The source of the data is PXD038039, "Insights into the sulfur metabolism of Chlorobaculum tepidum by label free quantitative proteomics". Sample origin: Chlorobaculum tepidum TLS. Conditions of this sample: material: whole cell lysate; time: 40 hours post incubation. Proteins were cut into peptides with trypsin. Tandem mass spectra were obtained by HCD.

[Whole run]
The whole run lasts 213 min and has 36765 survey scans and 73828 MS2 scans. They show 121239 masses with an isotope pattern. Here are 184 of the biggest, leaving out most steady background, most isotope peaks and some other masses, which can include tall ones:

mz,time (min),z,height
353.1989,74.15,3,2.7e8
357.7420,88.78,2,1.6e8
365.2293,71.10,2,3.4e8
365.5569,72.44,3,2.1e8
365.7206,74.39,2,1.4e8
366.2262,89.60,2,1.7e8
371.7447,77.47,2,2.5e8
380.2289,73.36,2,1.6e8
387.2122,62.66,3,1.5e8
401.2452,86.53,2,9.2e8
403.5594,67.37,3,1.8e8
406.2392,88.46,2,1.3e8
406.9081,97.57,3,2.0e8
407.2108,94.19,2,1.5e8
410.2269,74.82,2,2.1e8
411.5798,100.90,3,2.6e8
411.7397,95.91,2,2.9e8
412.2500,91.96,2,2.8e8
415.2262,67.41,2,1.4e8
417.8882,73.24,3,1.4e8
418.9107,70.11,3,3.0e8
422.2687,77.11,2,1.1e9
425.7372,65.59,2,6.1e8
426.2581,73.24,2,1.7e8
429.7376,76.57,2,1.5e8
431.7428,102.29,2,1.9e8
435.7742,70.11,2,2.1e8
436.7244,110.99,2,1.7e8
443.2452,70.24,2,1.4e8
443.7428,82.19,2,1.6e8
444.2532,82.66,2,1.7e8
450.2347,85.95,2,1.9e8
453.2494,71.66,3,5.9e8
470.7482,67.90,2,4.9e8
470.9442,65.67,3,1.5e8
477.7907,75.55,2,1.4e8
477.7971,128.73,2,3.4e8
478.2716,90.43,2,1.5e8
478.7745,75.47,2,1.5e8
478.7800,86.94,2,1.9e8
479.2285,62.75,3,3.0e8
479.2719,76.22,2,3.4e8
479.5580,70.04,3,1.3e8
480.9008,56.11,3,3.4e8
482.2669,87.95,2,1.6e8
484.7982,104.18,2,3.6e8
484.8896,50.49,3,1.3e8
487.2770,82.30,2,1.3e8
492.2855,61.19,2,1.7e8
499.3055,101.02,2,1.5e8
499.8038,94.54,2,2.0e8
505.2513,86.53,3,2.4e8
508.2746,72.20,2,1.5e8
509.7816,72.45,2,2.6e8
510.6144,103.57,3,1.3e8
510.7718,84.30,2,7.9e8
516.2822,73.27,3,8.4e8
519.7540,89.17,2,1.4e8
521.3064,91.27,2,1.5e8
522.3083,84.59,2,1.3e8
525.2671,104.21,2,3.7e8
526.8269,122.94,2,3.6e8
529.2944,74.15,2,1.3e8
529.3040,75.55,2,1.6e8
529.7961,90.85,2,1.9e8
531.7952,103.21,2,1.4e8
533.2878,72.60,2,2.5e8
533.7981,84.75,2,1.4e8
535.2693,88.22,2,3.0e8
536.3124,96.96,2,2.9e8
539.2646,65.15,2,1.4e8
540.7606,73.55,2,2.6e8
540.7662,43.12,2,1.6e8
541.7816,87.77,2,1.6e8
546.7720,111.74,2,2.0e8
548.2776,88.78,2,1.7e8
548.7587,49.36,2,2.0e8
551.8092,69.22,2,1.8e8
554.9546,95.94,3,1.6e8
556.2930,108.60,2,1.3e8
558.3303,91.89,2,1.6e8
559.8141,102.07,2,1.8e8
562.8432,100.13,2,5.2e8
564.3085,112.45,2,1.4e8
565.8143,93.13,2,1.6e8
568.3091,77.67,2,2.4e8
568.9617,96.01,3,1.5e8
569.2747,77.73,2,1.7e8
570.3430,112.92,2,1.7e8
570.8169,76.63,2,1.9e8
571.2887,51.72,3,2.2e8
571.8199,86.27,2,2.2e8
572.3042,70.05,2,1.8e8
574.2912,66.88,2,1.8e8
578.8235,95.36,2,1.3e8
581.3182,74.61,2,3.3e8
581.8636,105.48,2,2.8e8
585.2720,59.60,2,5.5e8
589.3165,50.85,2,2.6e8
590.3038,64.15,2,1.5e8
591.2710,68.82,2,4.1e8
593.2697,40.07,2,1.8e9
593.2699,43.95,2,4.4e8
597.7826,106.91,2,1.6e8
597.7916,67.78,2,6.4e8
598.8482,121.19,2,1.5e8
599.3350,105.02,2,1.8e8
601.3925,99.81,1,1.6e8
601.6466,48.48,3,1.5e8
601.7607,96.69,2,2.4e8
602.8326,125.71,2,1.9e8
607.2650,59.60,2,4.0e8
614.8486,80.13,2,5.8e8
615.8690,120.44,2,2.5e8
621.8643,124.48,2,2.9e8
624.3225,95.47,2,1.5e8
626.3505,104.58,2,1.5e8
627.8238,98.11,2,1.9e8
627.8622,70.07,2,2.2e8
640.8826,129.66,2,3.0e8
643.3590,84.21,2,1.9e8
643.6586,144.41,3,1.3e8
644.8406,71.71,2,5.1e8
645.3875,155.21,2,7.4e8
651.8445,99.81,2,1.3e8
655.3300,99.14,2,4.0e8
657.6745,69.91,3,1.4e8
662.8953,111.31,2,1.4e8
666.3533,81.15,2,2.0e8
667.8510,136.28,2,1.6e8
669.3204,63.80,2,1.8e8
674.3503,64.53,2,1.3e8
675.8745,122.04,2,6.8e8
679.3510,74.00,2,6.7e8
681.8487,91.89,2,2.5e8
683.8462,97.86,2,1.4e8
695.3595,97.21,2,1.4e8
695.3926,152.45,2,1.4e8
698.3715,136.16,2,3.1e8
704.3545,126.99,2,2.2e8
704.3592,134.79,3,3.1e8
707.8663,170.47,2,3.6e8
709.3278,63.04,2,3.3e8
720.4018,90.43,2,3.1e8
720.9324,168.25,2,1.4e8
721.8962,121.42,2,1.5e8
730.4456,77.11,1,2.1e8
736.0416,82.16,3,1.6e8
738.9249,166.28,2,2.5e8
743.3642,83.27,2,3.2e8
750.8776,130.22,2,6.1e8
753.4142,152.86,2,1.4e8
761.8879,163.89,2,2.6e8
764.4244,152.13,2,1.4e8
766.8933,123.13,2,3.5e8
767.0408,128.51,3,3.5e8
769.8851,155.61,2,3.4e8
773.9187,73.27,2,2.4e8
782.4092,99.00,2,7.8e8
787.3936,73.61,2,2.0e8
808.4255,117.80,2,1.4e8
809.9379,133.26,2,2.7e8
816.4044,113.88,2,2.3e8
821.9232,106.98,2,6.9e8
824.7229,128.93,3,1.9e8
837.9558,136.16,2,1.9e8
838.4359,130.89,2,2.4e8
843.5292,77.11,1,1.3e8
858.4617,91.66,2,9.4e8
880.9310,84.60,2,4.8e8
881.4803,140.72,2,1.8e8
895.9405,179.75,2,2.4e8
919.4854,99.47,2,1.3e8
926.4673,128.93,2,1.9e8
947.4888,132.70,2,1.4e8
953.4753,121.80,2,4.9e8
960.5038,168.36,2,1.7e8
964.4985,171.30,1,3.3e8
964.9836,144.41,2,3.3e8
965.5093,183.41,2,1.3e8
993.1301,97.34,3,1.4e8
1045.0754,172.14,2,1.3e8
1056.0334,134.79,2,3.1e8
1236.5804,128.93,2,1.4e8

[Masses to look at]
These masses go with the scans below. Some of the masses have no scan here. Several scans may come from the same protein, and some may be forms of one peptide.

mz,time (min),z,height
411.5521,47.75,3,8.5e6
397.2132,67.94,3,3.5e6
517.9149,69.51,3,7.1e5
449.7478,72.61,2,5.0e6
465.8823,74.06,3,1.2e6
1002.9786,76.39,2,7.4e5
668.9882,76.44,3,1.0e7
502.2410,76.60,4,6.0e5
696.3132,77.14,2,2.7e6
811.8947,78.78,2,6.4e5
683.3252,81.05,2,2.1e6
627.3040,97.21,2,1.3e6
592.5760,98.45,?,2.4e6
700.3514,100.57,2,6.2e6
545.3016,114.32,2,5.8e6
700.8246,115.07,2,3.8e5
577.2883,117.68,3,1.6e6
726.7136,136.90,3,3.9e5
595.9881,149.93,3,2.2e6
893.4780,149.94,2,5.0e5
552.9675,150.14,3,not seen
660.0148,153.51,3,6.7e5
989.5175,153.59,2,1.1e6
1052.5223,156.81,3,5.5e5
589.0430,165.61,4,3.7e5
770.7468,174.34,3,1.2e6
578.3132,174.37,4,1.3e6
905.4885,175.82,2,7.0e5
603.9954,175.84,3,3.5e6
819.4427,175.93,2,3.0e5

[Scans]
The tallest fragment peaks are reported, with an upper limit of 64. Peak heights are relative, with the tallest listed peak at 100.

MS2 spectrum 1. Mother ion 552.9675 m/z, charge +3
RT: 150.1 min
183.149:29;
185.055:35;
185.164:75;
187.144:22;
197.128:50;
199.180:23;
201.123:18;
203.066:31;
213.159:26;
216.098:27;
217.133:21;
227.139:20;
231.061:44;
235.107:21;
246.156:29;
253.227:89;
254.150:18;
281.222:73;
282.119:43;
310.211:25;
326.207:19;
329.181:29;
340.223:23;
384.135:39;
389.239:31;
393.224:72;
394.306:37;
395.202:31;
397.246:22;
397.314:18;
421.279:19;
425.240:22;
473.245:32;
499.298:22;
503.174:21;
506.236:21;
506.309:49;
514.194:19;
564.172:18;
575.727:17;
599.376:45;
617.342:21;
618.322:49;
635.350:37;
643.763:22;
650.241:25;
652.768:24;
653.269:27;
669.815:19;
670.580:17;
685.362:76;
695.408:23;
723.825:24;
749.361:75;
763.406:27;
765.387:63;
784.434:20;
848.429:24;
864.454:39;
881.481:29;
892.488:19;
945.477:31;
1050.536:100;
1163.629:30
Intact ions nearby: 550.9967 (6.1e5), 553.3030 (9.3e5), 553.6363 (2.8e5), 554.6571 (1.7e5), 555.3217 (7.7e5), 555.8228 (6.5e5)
Suggested sequence: LVSGHLWVFSNELR, near certain
Fragment matches: {"a2": 185.16, "b2": 213.16, "int SGH": 282.12, "int SGHL": 395.20, "y5": 618.32, "y13-18^2": 763.41, "y6": 765.39, "y7": 864.45, "b8": 892.49, "y8": 1050.54, "y9": 1163.63}

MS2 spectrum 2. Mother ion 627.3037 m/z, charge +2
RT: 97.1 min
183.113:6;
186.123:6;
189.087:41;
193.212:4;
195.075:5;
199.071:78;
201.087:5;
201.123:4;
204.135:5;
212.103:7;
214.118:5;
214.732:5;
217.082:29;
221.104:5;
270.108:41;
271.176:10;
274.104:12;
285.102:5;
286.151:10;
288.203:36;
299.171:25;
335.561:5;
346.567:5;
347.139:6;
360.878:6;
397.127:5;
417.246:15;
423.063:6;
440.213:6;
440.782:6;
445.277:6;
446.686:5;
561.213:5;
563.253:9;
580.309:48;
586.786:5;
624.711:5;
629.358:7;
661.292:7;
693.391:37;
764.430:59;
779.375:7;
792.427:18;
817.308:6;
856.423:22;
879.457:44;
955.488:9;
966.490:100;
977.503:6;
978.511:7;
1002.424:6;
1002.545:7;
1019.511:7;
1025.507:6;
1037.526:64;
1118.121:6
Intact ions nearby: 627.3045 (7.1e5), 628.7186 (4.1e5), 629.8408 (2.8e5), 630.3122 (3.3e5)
Suggested sequence: DTASDALYEIR, near certain
Fragment matches: {"a2": 189.09, "b2-18": 199.07, "b2": 217.08, "b3-18": 270.11, "y2-17": 271.18, "int ASD": 274.10, "y2": 288.20, "y3": 417.25, "b6": 561.21, "y4": 580.31, "y5": 693.39, "y6": 764.43, "y7": 879.46, "y8": 966.49, "y9-18": 1019.51, "y9": 1037.53}

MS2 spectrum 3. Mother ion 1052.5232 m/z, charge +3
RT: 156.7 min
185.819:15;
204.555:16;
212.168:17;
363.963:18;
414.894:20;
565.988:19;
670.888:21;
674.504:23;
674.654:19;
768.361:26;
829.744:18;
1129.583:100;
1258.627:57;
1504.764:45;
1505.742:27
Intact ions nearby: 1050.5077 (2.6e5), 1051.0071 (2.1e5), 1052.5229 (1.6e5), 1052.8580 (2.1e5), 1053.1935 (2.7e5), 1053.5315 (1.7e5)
Suggested sequence: LPGYIQDYSQTGQTVFVEPAETLEISNR, toss-up
Fragment matches: {"y10": 1129.58, "y11": 1258.63, "y13": 1504.76}

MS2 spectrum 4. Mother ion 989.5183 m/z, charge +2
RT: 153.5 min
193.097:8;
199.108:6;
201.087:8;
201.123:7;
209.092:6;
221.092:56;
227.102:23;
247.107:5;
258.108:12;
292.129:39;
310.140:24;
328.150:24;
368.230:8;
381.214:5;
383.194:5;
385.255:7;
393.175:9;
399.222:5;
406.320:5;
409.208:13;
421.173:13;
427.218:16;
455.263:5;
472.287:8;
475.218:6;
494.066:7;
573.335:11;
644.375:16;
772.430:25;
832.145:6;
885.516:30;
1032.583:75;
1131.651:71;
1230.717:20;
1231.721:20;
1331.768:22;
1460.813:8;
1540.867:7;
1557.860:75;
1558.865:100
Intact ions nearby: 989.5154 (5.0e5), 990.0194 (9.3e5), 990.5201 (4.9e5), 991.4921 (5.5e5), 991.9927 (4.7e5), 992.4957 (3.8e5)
Suggested sequence: YGAEPETVVFLQATSPLR, near certain
Fragment matches: {"a2": 193.10, "int EP-28": 199.11, "int AE": 201.09, "int TV": 201.12, "int EP-18": 209.09, "b2": 221.09, "int EP": 227.10, "int GAE": 258.11, "b3": 292.13, "int PET-18": 310.14, "int PET": 328.15, "y3-17": 368.23, "y3": 385.26, "a4": 393.18, "int TSPL": 399.22, "b4": 421.17, "int PETV": 427.22, "y4-17": 455.26, "y4": 472.29, "y5": 573.34, "y6": 644.38, "y7": 772.43, "y8": 885.52, "y9": 1032.58, "y10": 1131.65, "y11": 1230.72, "y11 isotope": 1231.72, "y12": 1331.77, "y13": 1460.81, "y14": 1557.86, "y14 isotope": 1558.87}

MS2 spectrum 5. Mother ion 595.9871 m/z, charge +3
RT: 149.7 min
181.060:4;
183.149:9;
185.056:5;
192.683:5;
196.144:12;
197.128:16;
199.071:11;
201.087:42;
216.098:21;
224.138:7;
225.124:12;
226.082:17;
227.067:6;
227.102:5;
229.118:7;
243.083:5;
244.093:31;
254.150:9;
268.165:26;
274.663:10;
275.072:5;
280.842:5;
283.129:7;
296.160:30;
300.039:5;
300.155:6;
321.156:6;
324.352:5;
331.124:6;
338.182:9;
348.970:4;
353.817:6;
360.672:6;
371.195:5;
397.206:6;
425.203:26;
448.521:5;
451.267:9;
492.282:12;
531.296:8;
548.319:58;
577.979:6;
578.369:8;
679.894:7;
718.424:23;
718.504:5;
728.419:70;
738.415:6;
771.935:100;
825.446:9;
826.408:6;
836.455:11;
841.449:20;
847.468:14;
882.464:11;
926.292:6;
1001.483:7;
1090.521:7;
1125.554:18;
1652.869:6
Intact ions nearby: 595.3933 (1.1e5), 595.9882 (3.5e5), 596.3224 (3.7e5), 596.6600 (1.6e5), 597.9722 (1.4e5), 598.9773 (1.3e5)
Suggested sequence: NESPLRELEGLPLYR, near certain
Fragment matches: {"a2": 216.10, "b2-18": 226.08, "b2-17": 227.07, "b2": 244.09, "int GLP": 268.17, "y4^2": 274.66, "int LEG": 300.16, "y2-17": 321.16, "b3": 331.12, "y2": 338.18, "int EGLP": 397.21, "y3": 451.27, "y4-17": 531.30, "y4": 548.32, "y11^2": 679.89, "y6": 718.42, "y12^2": 728.42, "int PLRELE": 738.42, "y13^2": 771.94, "b7": 826.41, "y14^2": 836.46, "y7": 847.47, "b10": 1125.55}

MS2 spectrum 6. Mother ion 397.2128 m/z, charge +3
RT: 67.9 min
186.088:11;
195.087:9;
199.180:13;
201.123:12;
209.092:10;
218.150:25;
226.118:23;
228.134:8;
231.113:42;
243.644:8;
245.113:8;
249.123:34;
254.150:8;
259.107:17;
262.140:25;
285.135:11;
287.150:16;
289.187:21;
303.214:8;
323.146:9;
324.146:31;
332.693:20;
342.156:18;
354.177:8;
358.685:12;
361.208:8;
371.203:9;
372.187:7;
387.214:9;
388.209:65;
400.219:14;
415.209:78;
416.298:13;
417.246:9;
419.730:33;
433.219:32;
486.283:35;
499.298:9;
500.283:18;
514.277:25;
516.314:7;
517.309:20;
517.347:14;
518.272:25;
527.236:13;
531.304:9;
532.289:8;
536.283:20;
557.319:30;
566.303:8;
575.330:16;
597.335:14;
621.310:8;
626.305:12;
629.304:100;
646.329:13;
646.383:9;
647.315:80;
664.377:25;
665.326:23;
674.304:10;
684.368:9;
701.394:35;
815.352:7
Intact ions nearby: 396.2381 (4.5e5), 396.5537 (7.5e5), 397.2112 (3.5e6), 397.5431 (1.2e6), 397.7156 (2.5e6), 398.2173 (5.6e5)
Suggested sequence: FGFHGQVQAAK, likely
Fragment matches: {"y2-17": 201.12, "y2": 218.15, "b4^2": 245.11, "y3": 289.19, "y4-17": 400.22, "y4": 417.25, "y8^2": 419.73, "y5": 516.31, "b6": 674.30, "y7-17": 684.37, "y7": 701.39}

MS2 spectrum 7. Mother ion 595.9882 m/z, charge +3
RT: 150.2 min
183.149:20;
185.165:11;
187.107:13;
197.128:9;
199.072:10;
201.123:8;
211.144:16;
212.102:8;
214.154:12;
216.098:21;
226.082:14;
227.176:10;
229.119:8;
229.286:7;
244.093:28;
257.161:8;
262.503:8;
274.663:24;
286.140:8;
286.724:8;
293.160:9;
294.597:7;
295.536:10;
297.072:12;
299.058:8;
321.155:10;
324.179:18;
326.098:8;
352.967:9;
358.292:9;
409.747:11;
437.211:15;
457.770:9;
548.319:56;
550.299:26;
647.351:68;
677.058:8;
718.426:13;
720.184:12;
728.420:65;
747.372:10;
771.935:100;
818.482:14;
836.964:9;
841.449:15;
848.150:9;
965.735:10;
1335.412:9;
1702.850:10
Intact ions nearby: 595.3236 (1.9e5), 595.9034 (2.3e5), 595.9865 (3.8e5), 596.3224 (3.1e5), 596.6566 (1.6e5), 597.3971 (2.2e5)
The same precursor as scan 5. The peaks in common include scan 5's b2, y4, y4^2, y6, y12^2 and y13^2.
Suggested sequence: NESPLRELEGLPLYR, very likely
Fragment matches: {"int PL-28": 183.15, "int PL": 211.14, "a2": 216.10, "b2-18": 226.08, "b2": 244.09, "y4^2": 274.66, "y2-17": 321.16, "y4": 548.32, "y6": 718.43, "y12^2": 728.42, "y13^2": 771.94}

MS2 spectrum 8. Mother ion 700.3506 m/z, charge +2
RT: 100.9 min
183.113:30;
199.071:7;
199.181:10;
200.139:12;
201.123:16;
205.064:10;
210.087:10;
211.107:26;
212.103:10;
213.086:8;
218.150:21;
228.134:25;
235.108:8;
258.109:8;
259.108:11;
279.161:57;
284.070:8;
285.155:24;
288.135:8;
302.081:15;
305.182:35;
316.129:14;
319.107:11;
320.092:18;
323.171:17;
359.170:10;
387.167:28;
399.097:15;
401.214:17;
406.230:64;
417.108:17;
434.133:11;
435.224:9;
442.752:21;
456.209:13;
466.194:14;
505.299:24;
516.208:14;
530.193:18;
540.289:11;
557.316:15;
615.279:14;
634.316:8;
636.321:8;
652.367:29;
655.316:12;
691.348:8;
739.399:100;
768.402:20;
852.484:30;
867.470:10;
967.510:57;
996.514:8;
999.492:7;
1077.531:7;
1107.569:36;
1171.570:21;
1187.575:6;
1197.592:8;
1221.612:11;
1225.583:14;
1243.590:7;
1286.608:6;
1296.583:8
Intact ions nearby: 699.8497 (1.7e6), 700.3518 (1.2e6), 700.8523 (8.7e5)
Suggested sequence: [-17.0265]-QFGAEVIDRPER, near certain
Fragment matches: {"int GAE": 258.11, "b2": 259.11, "a3": 288.14, "b3": 316.13, "a4": 359.17, "b4": 387.17, "y3": 401.21, "y7^2": 442.75, "b5": 516.21, "y4-17": 540.29, "y4": 557.32, "b6": 615.28, "y11-17^2": 636.32, "y5-17": 655.32, "parent-18^2": 691.35, "y6-17": 768.40, "y7-17": 867.47, "y8-17": 996.51, "b9": 999.49, "a11": 1197.59, "b11": 1225.58}
Probable co-eluting peptide: INGM[+15.9949]DISFVTSAK, charge 2, m/z 699.85; its peaks: y2 218.15, b2 228.13, b3 285.16, y3 305.18, y4 406.23, y5 505.30, y6 652.37, y7 739.40, y8 852.48, y9 967.51, y11 1171.57

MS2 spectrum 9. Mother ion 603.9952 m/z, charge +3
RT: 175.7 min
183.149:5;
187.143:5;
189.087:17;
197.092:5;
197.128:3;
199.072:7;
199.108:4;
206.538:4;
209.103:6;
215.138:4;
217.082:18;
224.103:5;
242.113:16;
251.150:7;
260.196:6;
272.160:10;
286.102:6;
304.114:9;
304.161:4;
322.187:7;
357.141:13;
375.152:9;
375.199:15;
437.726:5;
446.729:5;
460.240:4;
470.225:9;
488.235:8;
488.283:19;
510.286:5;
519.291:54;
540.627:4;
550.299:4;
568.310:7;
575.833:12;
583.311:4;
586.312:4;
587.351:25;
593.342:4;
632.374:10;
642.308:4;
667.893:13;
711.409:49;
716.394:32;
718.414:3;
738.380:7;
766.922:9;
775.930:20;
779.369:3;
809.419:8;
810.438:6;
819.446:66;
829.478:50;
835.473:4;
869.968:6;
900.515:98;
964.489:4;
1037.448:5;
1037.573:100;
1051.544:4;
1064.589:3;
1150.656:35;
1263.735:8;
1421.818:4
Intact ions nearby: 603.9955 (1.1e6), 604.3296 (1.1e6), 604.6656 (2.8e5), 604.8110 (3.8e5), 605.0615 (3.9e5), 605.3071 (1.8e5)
Suggested sequence: ATSESALLHALEVIAER, near certain
Fragment matches: {"int TS": 189.09, "int SE-18": 199.07, "int HA": 209.10, "int SE": 217.08, "b3-18": 242.11, "int LH": 251.15, "int SAL": 272.16, "int SES-18": 286.10, "int SES": 304.11, "y2": 304.16, "int LHA": 322.19, "int SESA": 375.15, "y3": 375.20, "b9-18^2": 446.73, "y4": 488.28, "y9-18^2": 510.29, "y9^2": 519.29, "y10^2": 575.83, "y5": 587.35, "y11^2": 632.37, "b7-18": 642.31, "y12^2": 667.89, "y13^2": 711.41, "y6": 716.39, "y14-18^2": 766.92, "y14^2": 775.93, "b16-18^2": 809.42, "y15-18^2": 810.44, "y15^2": 819.45, "y7": 829.48, "y16^2": 869.97, "y8": 900.52, "y9": 1037.57, "y10": 1150.66, "y11": 1263.74, "y13": 1421.82}

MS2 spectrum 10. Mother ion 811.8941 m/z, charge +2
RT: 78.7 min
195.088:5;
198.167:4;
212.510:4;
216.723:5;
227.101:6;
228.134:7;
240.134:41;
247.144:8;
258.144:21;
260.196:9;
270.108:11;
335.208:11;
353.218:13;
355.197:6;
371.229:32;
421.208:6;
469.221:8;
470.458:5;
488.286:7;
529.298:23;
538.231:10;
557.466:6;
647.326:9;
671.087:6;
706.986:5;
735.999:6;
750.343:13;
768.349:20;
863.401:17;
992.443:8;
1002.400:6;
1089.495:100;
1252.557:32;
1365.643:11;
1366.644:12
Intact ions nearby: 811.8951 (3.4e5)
Suggested sequence: EKIYPESETNAWR, near certain
Fragment matches: {"int PE": 227.10, "b2-18": 240.13, "b2": 258.14, "b3-18": 353.22, "b3": 371.23, "y5": 647.33, "y7": 863.40, "y8": 992.44, "y9": 1089.50, "y10": 1252.56, "y11": 1365.64, "y11 isotope": 1366.64}

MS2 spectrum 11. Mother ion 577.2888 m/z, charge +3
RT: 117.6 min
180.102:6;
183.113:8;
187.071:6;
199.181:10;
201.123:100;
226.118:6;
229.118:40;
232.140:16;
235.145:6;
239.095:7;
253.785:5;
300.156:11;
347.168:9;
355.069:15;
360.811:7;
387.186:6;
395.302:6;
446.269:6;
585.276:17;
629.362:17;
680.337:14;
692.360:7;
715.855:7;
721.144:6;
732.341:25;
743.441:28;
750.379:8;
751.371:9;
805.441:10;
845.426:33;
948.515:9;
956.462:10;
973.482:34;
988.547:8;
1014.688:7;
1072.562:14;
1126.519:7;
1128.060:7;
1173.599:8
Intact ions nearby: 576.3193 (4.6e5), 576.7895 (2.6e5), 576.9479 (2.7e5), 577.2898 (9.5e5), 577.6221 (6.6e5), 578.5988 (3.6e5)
Suggested sequence: DIAAGETVQLFTHDGR, near certain
Fragment matches: {"int GE": 187.07, "a2": 201.12, "b2": 229.12, "y2": 232.14, "b3": 300.16, "y3": 347.17, "int GETV": 387.19, "y5": 585.28, "y12^2": 680.34, "y13^2": 715.86, "y6": 732.34, "y14^2": 751.37, "y7": 845.43, "y8-17": 956.46, "y8": 973.48, "y9": 1072.56, "y10": 1173.60}

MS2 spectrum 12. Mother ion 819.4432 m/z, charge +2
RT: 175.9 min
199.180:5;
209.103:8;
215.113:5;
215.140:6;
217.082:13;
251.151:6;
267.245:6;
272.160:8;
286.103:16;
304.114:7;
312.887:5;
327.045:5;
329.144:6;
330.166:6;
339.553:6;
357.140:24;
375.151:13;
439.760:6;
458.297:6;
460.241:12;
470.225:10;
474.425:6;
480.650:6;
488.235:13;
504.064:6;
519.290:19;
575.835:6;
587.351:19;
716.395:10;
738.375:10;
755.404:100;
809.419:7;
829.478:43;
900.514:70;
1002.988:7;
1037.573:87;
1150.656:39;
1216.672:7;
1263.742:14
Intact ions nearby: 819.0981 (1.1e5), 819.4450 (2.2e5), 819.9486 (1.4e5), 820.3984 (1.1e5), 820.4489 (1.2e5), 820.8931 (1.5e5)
Compared with scan 9, this peptide measures about 172.09 Da lighter. The peaks in common include that scan's y6, y7, y8, y9, y9^2, y10, y10^2 and y11.
Suggested sequence: SESALLHALEVIAER, near certain
Fragment matches: {"int HA": 209.10, "b2": 217.08, "int LH": 251.15, "int SAL": 272.16, "b3-18": 286.10, "b3": 304.11, "b4-18": 357.14, "b4": 375.15, "a5": 460.24, "b5-18": 470.23, "b5": 488.24, "y9^2": 519.29, "y10^2": 575.84, "y5": 587.35, "y6": 716.40, "b7": 738.38, "b8": 809.42, "y7": 829.48, "y8": 900.51, "y9": 1037.57, "y10": 1150.66, "y11": 1263.74}

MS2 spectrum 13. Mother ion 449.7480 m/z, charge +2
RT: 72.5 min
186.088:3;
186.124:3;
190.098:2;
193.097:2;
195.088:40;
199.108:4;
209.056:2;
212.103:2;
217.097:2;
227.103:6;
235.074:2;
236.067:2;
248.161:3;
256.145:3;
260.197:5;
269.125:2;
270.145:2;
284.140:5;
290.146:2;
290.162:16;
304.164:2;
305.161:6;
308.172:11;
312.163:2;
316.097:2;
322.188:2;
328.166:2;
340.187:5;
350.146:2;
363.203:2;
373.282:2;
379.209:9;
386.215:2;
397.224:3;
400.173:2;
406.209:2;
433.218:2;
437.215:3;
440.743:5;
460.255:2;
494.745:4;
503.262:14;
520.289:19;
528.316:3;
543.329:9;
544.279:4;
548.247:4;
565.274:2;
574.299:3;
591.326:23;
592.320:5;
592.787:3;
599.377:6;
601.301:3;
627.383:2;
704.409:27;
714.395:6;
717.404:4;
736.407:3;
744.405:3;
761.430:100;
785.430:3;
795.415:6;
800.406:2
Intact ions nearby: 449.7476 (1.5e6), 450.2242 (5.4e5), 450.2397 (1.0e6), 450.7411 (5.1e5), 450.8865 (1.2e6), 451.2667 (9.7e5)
Suggested sequence: HGLAPTFR, near certain
Fragment matches: {"b2": 195.09, "int PT": 199.11, "int APT": 270.15, "b3-18": 290.16, "y2-17": 305.16, "b3": 308.17, "y2": 322.19, "b4": 379.21, "y3-17": 406.21, "parent-18^2": 440.74, "y4-17": 503.26, "y4": 520.29, "y5-17": 574.30, "y5": 591.33, "y6": 704.41, "y7-17": 744.41, "y7": 761.43}

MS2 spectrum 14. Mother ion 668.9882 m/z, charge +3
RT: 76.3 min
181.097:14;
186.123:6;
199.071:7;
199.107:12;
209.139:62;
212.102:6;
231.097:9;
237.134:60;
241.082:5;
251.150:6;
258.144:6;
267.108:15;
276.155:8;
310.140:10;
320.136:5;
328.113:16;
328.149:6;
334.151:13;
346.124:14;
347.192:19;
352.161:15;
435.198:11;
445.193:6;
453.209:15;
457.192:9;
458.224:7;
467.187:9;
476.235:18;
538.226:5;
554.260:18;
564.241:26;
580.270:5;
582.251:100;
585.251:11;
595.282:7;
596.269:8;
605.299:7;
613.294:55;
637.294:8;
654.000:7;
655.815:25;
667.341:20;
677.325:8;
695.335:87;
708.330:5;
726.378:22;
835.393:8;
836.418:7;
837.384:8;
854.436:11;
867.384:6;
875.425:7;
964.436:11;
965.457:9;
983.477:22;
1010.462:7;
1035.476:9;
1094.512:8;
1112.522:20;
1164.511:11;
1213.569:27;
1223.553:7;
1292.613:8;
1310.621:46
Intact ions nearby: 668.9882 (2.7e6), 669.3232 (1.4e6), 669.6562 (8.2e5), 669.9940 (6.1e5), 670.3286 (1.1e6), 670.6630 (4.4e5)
Suggested sequence: HVDTEIPTEEQIHEAEK, near certain
Fragment matches: {"int PT-18": 181.10, "int PT": 199.11, "a2": 209.14, "int TE": 231.10, "b2": 237.13, "int IH": 251.15, "y2-18": 258.14, "int HE": 267.11, "y2": 276.16, "int PTE-18": 310.14, "int DTE-18": 328.11, "int PTE": 328.15, "b3-18": 334.15, "int DTE": 346.12, "y3": 347.19, "b3": 352.16, "b4-18": 435.20, "int VDTE": 445.19, "b4": 453.21, "int PTEE": 457.19, "y4-18": 458.22, "int HEAE": 467.19, "y4": 476.24, "a5": 554.26, "b5-18": 564.24, "b5": 582.25, "int PTEEQ": 585.25, "y5-18": 595.28, "y5-17": 596.27, "y5": 613.29, "y11^2": 655.82, "a6": 667.34, "b6-18": 677.33, "b6": 695.34, "y6": 726.38, "y7-18": 836.42, "y7": 854.44, "b8-18": 875.43, "y8": 983.48, "y9-18": 1094.51, "y9": 1112.52, "y10": 1213.57, "y11-18": 1292.61, "y11": 1310.62}

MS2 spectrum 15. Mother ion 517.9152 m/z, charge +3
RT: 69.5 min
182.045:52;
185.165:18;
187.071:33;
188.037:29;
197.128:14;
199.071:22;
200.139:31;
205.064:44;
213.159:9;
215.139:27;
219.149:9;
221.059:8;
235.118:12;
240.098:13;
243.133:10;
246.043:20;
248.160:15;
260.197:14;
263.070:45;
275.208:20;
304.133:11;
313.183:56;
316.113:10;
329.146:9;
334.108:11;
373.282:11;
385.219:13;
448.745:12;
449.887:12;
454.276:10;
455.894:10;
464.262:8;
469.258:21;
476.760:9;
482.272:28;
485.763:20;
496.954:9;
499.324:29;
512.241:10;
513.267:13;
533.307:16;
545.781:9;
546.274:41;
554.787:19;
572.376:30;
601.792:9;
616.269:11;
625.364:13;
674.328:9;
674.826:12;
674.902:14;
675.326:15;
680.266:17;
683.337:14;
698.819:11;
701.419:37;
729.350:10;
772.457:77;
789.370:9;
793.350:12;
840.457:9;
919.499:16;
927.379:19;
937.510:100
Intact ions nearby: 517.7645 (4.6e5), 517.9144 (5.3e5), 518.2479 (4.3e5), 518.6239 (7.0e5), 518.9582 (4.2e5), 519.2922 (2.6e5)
Suggested sequence: GEEQPDRDFFRR, very likely
Fragment matches: {"b2": 187.07, "y4^2": 313.18, "b3": 316.11, "y6^2": 448.75, "y10^3": 455.89, "parent-17^3": 512.24, "y8-18^2": 545.78, "y8-17^2": 546.27, "y8^2": 554.79, "y4": 625.36, "y10-18^2": 674.33, "y10-17^2": 674.83, "y10-17^2 isotope": 675.33, "y10^2": 683.34, "b8": 927.38}
Probable co-eluting peptide: DM[+15.9949]AEAQLLK, charge 2, m/z 517.76; its peaks: y2 260.20, b2 263.07, b3 334.11, y3 373.28, y5 572.38, y6 701.42, y7 772.46

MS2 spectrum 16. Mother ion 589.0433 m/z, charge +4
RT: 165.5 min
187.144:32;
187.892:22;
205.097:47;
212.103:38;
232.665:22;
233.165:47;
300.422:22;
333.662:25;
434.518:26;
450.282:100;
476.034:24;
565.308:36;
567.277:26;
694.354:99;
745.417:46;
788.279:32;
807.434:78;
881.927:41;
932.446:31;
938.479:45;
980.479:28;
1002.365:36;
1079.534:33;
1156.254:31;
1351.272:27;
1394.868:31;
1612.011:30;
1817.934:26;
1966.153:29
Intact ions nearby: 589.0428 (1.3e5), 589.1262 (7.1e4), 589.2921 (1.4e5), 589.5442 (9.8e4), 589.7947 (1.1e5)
Suggested sequence: ATGFLTTGHTGLEEMIEDFRK, very likely
Fragment matches: {"int GF": 205.10, "b3-18": 212.10, "y3": 450.28, "y4": 565.31, "y5": 694.35, "y6": 807.43, "y15^2": 881.93, "y16^2": 932.45, "y7": 938.48, "y17-17^2": 980.48}

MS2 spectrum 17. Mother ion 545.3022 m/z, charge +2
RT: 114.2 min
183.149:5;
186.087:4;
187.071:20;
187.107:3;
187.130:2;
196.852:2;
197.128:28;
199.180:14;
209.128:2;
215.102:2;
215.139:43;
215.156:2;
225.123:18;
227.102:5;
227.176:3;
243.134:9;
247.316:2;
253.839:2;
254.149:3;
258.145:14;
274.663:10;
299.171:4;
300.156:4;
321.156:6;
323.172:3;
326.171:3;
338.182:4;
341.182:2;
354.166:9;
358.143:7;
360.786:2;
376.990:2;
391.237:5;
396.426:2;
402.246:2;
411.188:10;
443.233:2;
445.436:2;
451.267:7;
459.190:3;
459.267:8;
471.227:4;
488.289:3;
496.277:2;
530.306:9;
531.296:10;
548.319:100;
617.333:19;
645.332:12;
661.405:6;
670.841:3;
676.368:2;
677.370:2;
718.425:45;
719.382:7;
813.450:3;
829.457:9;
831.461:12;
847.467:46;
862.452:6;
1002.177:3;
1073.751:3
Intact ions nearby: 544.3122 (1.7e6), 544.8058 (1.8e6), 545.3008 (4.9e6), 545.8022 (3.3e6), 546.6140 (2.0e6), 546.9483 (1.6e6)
Against scan 5, the neutral mass is about 696.35 Da lighter. The peaks in common include that scan's y2, y3, y4, y4^2, y6 and y7.
Suggested sequence: ELEGLPLYR, near certain
Fragment matches: {"int EG": 187.07, "a2": 215.14, "b2-18": 225.12, "b2": 243.13, "y4^2": 274.66, "int LEG": 300.16, "y2-17": 321.16, "y2": 338.18, "b3-18": 354.17, "b4-18": 411.19, "y3": 451.27, "y4-18": 530.31, "y4-17": 531.30, "y4": 548.32, "y5": 661.41, "y6": 718.43, "y7-18": 829.46, "y7": 847.47}

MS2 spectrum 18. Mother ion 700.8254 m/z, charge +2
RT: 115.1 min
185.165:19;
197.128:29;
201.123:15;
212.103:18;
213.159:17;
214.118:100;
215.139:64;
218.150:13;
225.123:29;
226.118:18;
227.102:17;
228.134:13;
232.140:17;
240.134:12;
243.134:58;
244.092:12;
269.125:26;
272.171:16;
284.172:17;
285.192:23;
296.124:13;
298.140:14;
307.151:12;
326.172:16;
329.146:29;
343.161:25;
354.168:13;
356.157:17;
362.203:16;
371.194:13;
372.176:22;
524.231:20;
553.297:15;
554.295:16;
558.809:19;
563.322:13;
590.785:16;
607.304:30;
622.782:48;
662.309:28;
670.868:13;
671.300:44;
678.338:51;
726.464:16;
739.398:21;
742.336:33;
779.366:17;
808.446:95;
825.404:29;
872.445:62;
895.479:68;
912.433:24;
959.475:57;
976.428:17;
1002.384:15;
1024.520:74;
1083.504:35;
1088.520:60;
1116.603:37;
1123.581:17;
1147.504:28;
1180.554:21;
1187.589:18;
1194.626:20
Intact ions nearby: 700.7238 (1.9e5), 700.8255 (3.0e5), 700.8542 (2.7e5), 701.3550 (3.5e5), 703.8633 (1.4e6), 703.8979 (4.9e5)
Suggested sequence: GVPGNSFAFAM[+15.9949]MR, toss-up; alternatively GVPGNSFAFAMM[+15.9949]R, toss-up
The peaks do not settle the modification site.
Fragment matches for the first candidate: {"y4": 524.23, "y11-64^2": 590.79, "y5-64": 607.30, "y11^2": 622.78, "y5": 671.30, "y6-64": 678.34, "y6": 742.34, "y7-64": 825.40, "y8-64": 912.43, "y8": 976.43, "y10-64": 1083.50, "y10": 1147.50, "y11-64": 1180.55}
Probable co-eluting peptide: AAAVESPLGWM[+15.9949]PR, charge 2, m/z 700.85; its peaks: b3 214.12, y2 272.17, y5 662.31, b8 739.40, y7 872.45, y8 959.48, y9 1088.52, y10 1187.59

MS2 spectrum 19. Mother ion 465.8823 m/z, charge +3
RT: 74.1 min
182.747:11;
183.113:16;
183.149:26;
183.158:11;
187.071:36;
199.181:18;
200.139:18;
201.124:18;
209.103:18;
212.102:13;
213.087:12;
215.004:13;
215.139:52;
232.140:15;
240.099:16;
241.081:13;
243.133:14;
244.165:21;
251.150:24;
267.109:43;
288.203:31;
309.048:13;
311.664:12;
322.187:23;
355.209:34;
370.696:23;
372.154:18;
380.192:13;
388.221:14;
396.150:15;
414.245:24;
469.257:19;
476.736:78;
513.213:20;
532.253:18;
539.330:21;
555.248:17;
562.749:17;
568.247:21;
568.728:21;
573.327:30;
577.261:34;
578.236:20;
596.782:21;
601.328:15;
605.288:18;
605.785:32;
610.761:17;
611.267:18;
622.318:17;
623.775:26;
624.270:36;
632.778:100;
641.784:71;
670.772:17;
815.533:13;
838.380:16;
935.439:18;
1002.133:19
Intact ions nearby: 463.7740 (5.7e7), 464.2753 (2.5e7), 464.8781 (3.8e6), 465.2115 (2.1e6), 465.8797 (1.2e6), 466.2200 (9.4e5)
Against scan 15, the neutral mass is about 156.10 Da lighter. Recurring here: that scan's b2. Moved by the same mass, divided by the ion's charge: that scan's y4 to 469.26 (y3 here), y6^2 to 370.70 (y5^2 here), y8^2 to 476.74 (y7^2 here), y10^2 to 605.29 (y9^2 here).
Suggested sequence: GEEQPDRDFFR, near certain
Fragment matches: {"b2": 187.07, "y2": 322.19, "y5^2": 370.70, "y3": 469.26, "y7^2": 476.74, "y8-17^2": 532.25, "y9^2": 605.29, "b10^2": 611.27, "y6-17": 838.38, "y7-17": 935.44}

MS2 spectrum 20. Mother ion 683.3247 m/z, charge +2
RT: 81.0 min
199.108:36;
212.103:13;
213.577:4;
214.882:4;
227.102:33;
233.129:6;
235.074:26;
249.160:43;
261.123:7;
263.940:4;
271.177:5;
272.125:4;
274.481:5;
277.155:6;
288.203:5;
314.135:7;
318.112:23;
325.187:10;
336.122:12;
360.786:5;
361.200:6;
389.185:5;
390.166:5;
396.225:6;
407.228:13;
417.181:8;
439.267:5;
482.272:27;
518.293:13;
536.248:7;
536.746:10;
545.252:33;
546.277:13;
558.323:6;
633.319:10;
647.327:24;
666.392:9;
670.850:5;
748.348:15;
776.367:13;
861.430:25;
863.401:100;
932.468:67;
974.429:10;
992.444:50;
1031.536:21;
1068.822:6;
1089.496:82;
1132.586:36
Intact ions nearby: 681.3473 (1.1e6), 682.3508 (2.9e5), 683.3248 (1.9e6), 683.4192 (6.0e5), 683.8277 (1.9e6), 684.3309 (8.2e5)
Compared with scan 10, the neutral mass is about 257.14 Da lighter. Shared peaks include scan 10's y5, y7, y8 and y9.
Suggested sequence: IYPESETNAWR, near certain
Fragment matches: {"int PE-28": 199.11, "int PE": 227.10, "int YP-28": 233.13, "a2": 249.16, "int YP": 261.12, "b2": 277.16, "int PES": 314.14, "y2": 361.20, "int YPE": 390.17, "y9-18^2": 536.25, "y9^2": 545.25, "y4": 546.28, "y5": 647.33, "y6": 776.37, "y7": 863.40, "y8-18": 974.43, "y8": 992.44, "y9": 1089.50}
Probable co-eluting peptide: SM[+15.9949]TVALDDETIR, charge 2, m/z 683.83; its peaks: b2 235.07, y2 288.20, b3 336.12, y4 518.29, y5 633.32, y6 748.35, y7 861.43, y8 932.47, y9 1031.54, y10 1132.59

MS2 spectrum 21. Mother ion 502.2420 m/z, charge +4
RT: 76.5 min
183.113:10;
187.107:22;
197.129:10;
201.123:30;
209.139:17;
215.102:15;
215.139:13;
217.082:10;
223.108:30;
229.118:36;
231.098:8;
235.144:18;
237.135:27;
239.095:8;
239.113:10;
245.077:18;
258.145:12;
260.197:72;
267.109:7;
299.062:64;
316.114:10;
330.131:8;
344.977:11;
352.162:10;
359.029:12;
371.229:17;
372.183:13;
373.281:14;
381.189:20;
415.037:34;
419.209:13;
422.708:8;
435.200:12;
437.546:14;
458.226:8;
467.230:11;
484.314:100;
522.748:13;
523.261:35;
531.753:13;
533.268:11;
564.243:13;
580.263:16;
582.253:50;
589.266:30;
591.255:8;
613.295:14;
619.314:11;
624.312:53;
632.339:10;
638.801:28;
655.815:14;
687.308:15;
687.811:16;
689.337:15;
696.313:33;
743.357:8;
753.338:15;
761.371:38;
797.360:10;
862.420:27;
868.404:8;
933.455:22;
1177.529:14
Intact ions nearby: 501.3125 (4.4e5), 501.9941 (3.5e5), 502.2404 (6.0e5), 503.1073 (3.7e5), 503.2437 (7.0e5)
Suggested sequence: HVDTEIPTEEQIHEAEK via the M+1 peak, likely
Fragment matches: {"a2": 209.14, "b2": 237.14, "y2-18": 258.15, "b3": 352.16, "y7-17^2": 419.21, "b4-18": 435.20, "y11^3": 437.55, "y4-18": 458.23, "b5-18": 564.24, "b5": 582.25, "y5": 613.30, "y11^2": 655.82}

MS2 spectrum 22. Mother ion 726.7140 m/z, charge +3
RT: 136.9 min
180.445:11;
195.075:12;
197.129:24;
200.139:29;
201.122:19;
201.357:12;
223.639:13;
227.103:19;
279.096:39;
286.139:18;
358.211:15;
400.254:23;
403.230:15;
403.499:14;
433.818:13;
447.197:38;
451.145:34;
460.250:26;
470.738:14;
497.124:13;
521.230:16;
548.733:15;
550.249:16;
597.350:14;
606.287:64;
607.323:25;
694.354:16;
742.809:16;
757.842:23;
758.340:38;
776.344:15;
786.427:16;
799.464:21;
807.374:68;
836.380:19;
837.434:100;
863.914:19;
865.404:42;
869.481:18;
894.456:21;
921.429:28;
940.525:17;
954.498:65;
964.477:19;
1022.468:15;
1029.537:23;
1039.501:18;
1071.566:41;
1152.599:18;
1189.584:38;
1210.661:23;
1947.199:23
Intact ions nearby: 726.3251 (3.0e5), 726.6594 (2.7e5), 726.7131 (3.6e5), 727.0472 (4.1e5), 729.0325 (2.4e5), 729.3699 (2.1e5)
Suggested sequence: AAQPPDHPVLLAMPETSYLK, very likely
Fragment matches: {"y7": 837.43, "y17^2": 954.50, "y9-17": 1022.47, "y9": 1039.50, "y10": 1152.60, "b12": 1210.66}

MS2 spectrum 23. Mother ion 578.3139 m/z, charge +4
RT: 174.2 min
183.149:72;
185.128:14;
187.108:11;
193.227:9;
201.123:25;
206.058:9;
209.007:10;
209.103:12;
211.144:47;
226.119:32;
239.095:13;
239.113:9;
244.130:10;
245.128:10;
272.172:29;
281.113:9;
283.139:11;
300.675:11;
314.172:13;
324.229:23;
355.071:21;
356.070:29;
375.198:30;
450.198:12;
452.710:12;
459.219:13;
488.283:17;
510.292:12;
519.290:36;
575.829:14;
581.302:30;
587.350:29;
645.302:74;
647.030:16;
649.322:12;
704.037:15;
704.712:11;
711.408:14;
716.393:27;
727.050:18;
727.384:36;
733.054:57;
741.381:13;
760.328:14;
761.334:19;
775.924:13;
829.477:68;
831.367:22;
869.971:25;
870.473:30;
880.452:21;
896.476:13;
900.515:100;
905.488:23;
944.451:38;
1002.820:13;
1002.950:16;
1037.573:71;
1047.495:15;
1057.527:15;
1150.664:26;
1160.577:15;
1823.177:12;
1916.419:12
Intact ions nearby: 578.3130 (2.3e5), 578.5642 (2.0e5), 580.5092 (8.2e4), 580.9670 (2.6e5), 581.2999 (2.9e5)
Compared with scan 9, this peptide measures about 500.26 Da heavier. Shared peaks include scan 9's y8, y9, y9^2, y10, y10^2, y13^2, y14^2 and y16^2.
Suggested sequence: ISGDKATSESALLHALEVIAER, near certain
Fragment matches: {"int AL": 185.13, "b2": 201.12, "int HA": 209.10, "int DK": 244.13, "int ALE": 314.17, "y3": 375.20, "y4": 488.28, "y9^2": 519.29, "y10^2": 575.83, "y5": 587.35, "y20^3": 704.04, "y13^2": 711.41, "y6": 716.39, "y21^3": 733.05, "b15^2": 741.38, "y14^2": 775.92, "y7": 829.48, "y16^2": 869.97, "y16^2 isotope": 870.47, "y17-18^2": 896.48, "y8": 900.52, "y17^2": 905.49, "y9": 1037.57, "b11": 1047.50, "y10": 1150.66, "b12": 1160.58}

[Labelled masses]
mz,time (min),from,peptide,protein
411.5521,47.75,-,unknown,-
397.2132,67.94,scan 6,FGFHGQVQAAK (uncertain),"CT0845, if the peptide is right"
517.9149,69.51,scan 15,GEEQPDRDFFRR,Uncharacterized protein (Q8KD42)
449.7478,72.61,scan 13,HGLAPTFR,mutS2
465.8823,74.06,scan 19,GEEQPDRDFFR,Uncharacterized protein (Q8KD42)
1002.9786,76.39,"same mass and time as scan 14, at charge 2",HVDTEIPTEEQIHEAEK,CT0845
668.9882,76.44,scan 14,HVDTEIPTEEQIHEAEK,CT0845
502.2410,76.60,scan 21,HVDTEIPTEEQIHEAEK via the M+1 peak (uncertain),"CT0845, if the peptide is right"
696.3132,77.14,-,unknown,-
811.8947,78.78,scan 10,EKIYPESETNAWR,Uncharacterized protein (Q8KD42)
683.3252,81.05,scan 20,IYPESETNAWR,Uncharacterized protein (Q8KD42)
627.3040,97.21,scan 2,DTASDALYEIR,mutS2
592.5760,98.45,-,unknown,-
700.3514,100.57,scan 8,[-17.0265]-QFGAEVIDRPER,neuA
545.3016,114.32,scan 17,ELEGLPLYR,Uncharacterized protein (Q8KD42)
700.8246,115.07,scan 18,GVPGNSFAFAM[+15.9949]MR (site uncertain),mutS2
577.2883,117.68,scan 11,DIAAGETVQLFTHDGR,Uncharacterized protein (Q8KD42)
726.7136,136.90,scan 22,AAQPPDHPVLLAMPETSYLK,Uncharacterized protein (Q8KD42)
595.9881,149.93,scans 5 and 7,NESPLRELEGLPLYR,Uncharacterized protein (Q8KD42)
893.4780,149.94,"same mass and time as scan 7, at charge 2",NESPLRELEGLPLYR,Uncharacterized protein (Q8KD42)
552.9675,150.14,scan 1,LVSGHLWVFSNELR,Uncharacterized protein (Q8KD42)
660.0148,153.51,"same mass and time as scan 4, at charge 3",YGAEPETVVFLQATSPLR,neuA
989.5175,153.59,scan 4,YGAEPETVVFLQATSPLR,neuA
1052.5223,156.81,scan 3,LPGYIQDYSQTGQTVFVEPAETLEISNR (uncertain),"mutS2, if the peptide is right"
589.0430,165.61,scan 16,ATGFLTTGHTGLEEMIEDFRK,mutS2
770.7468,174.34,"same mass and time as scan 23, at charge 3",ISGDKATSESALLHALEVIAER,neuA
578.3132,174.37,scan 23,ISGDKATSESALLHALEVIAER,neuA
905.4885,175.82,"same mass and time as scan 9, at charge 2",ATSESALLHALEVIAER,neuA
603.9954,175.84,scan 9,ATSESALLHALEVIAER,neuA
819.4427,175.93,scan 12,SESALLHALEVIAER,neuA

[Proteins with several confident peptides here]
- Scans 1, 5, 7, 10, 11, 15, 17, 19, 20 and 22: 9 peptides of Uncharacterized protein (CT1213, Q8KD42). These scans cover residues 14-27, 32-47, 68-79, 89-101, 155-169 and 366-385 of its 394 residues.
- Scans 2, 13, 16 and 18: 4 peptides of Endonuclease MutS2 (mutS2, Q8KFJ2). These scans cover residues 150-160, 481-488, 492-504 and 516-536 of its 798 residues. Scan 3 may belong here too.
- Scans 4, 8, 9, 12 and 23: 5 peptides of Acylneuraminate cytidylyltransferase (neuA, Q8KDA1). These scans cover residues 61-112 of its 234 residues.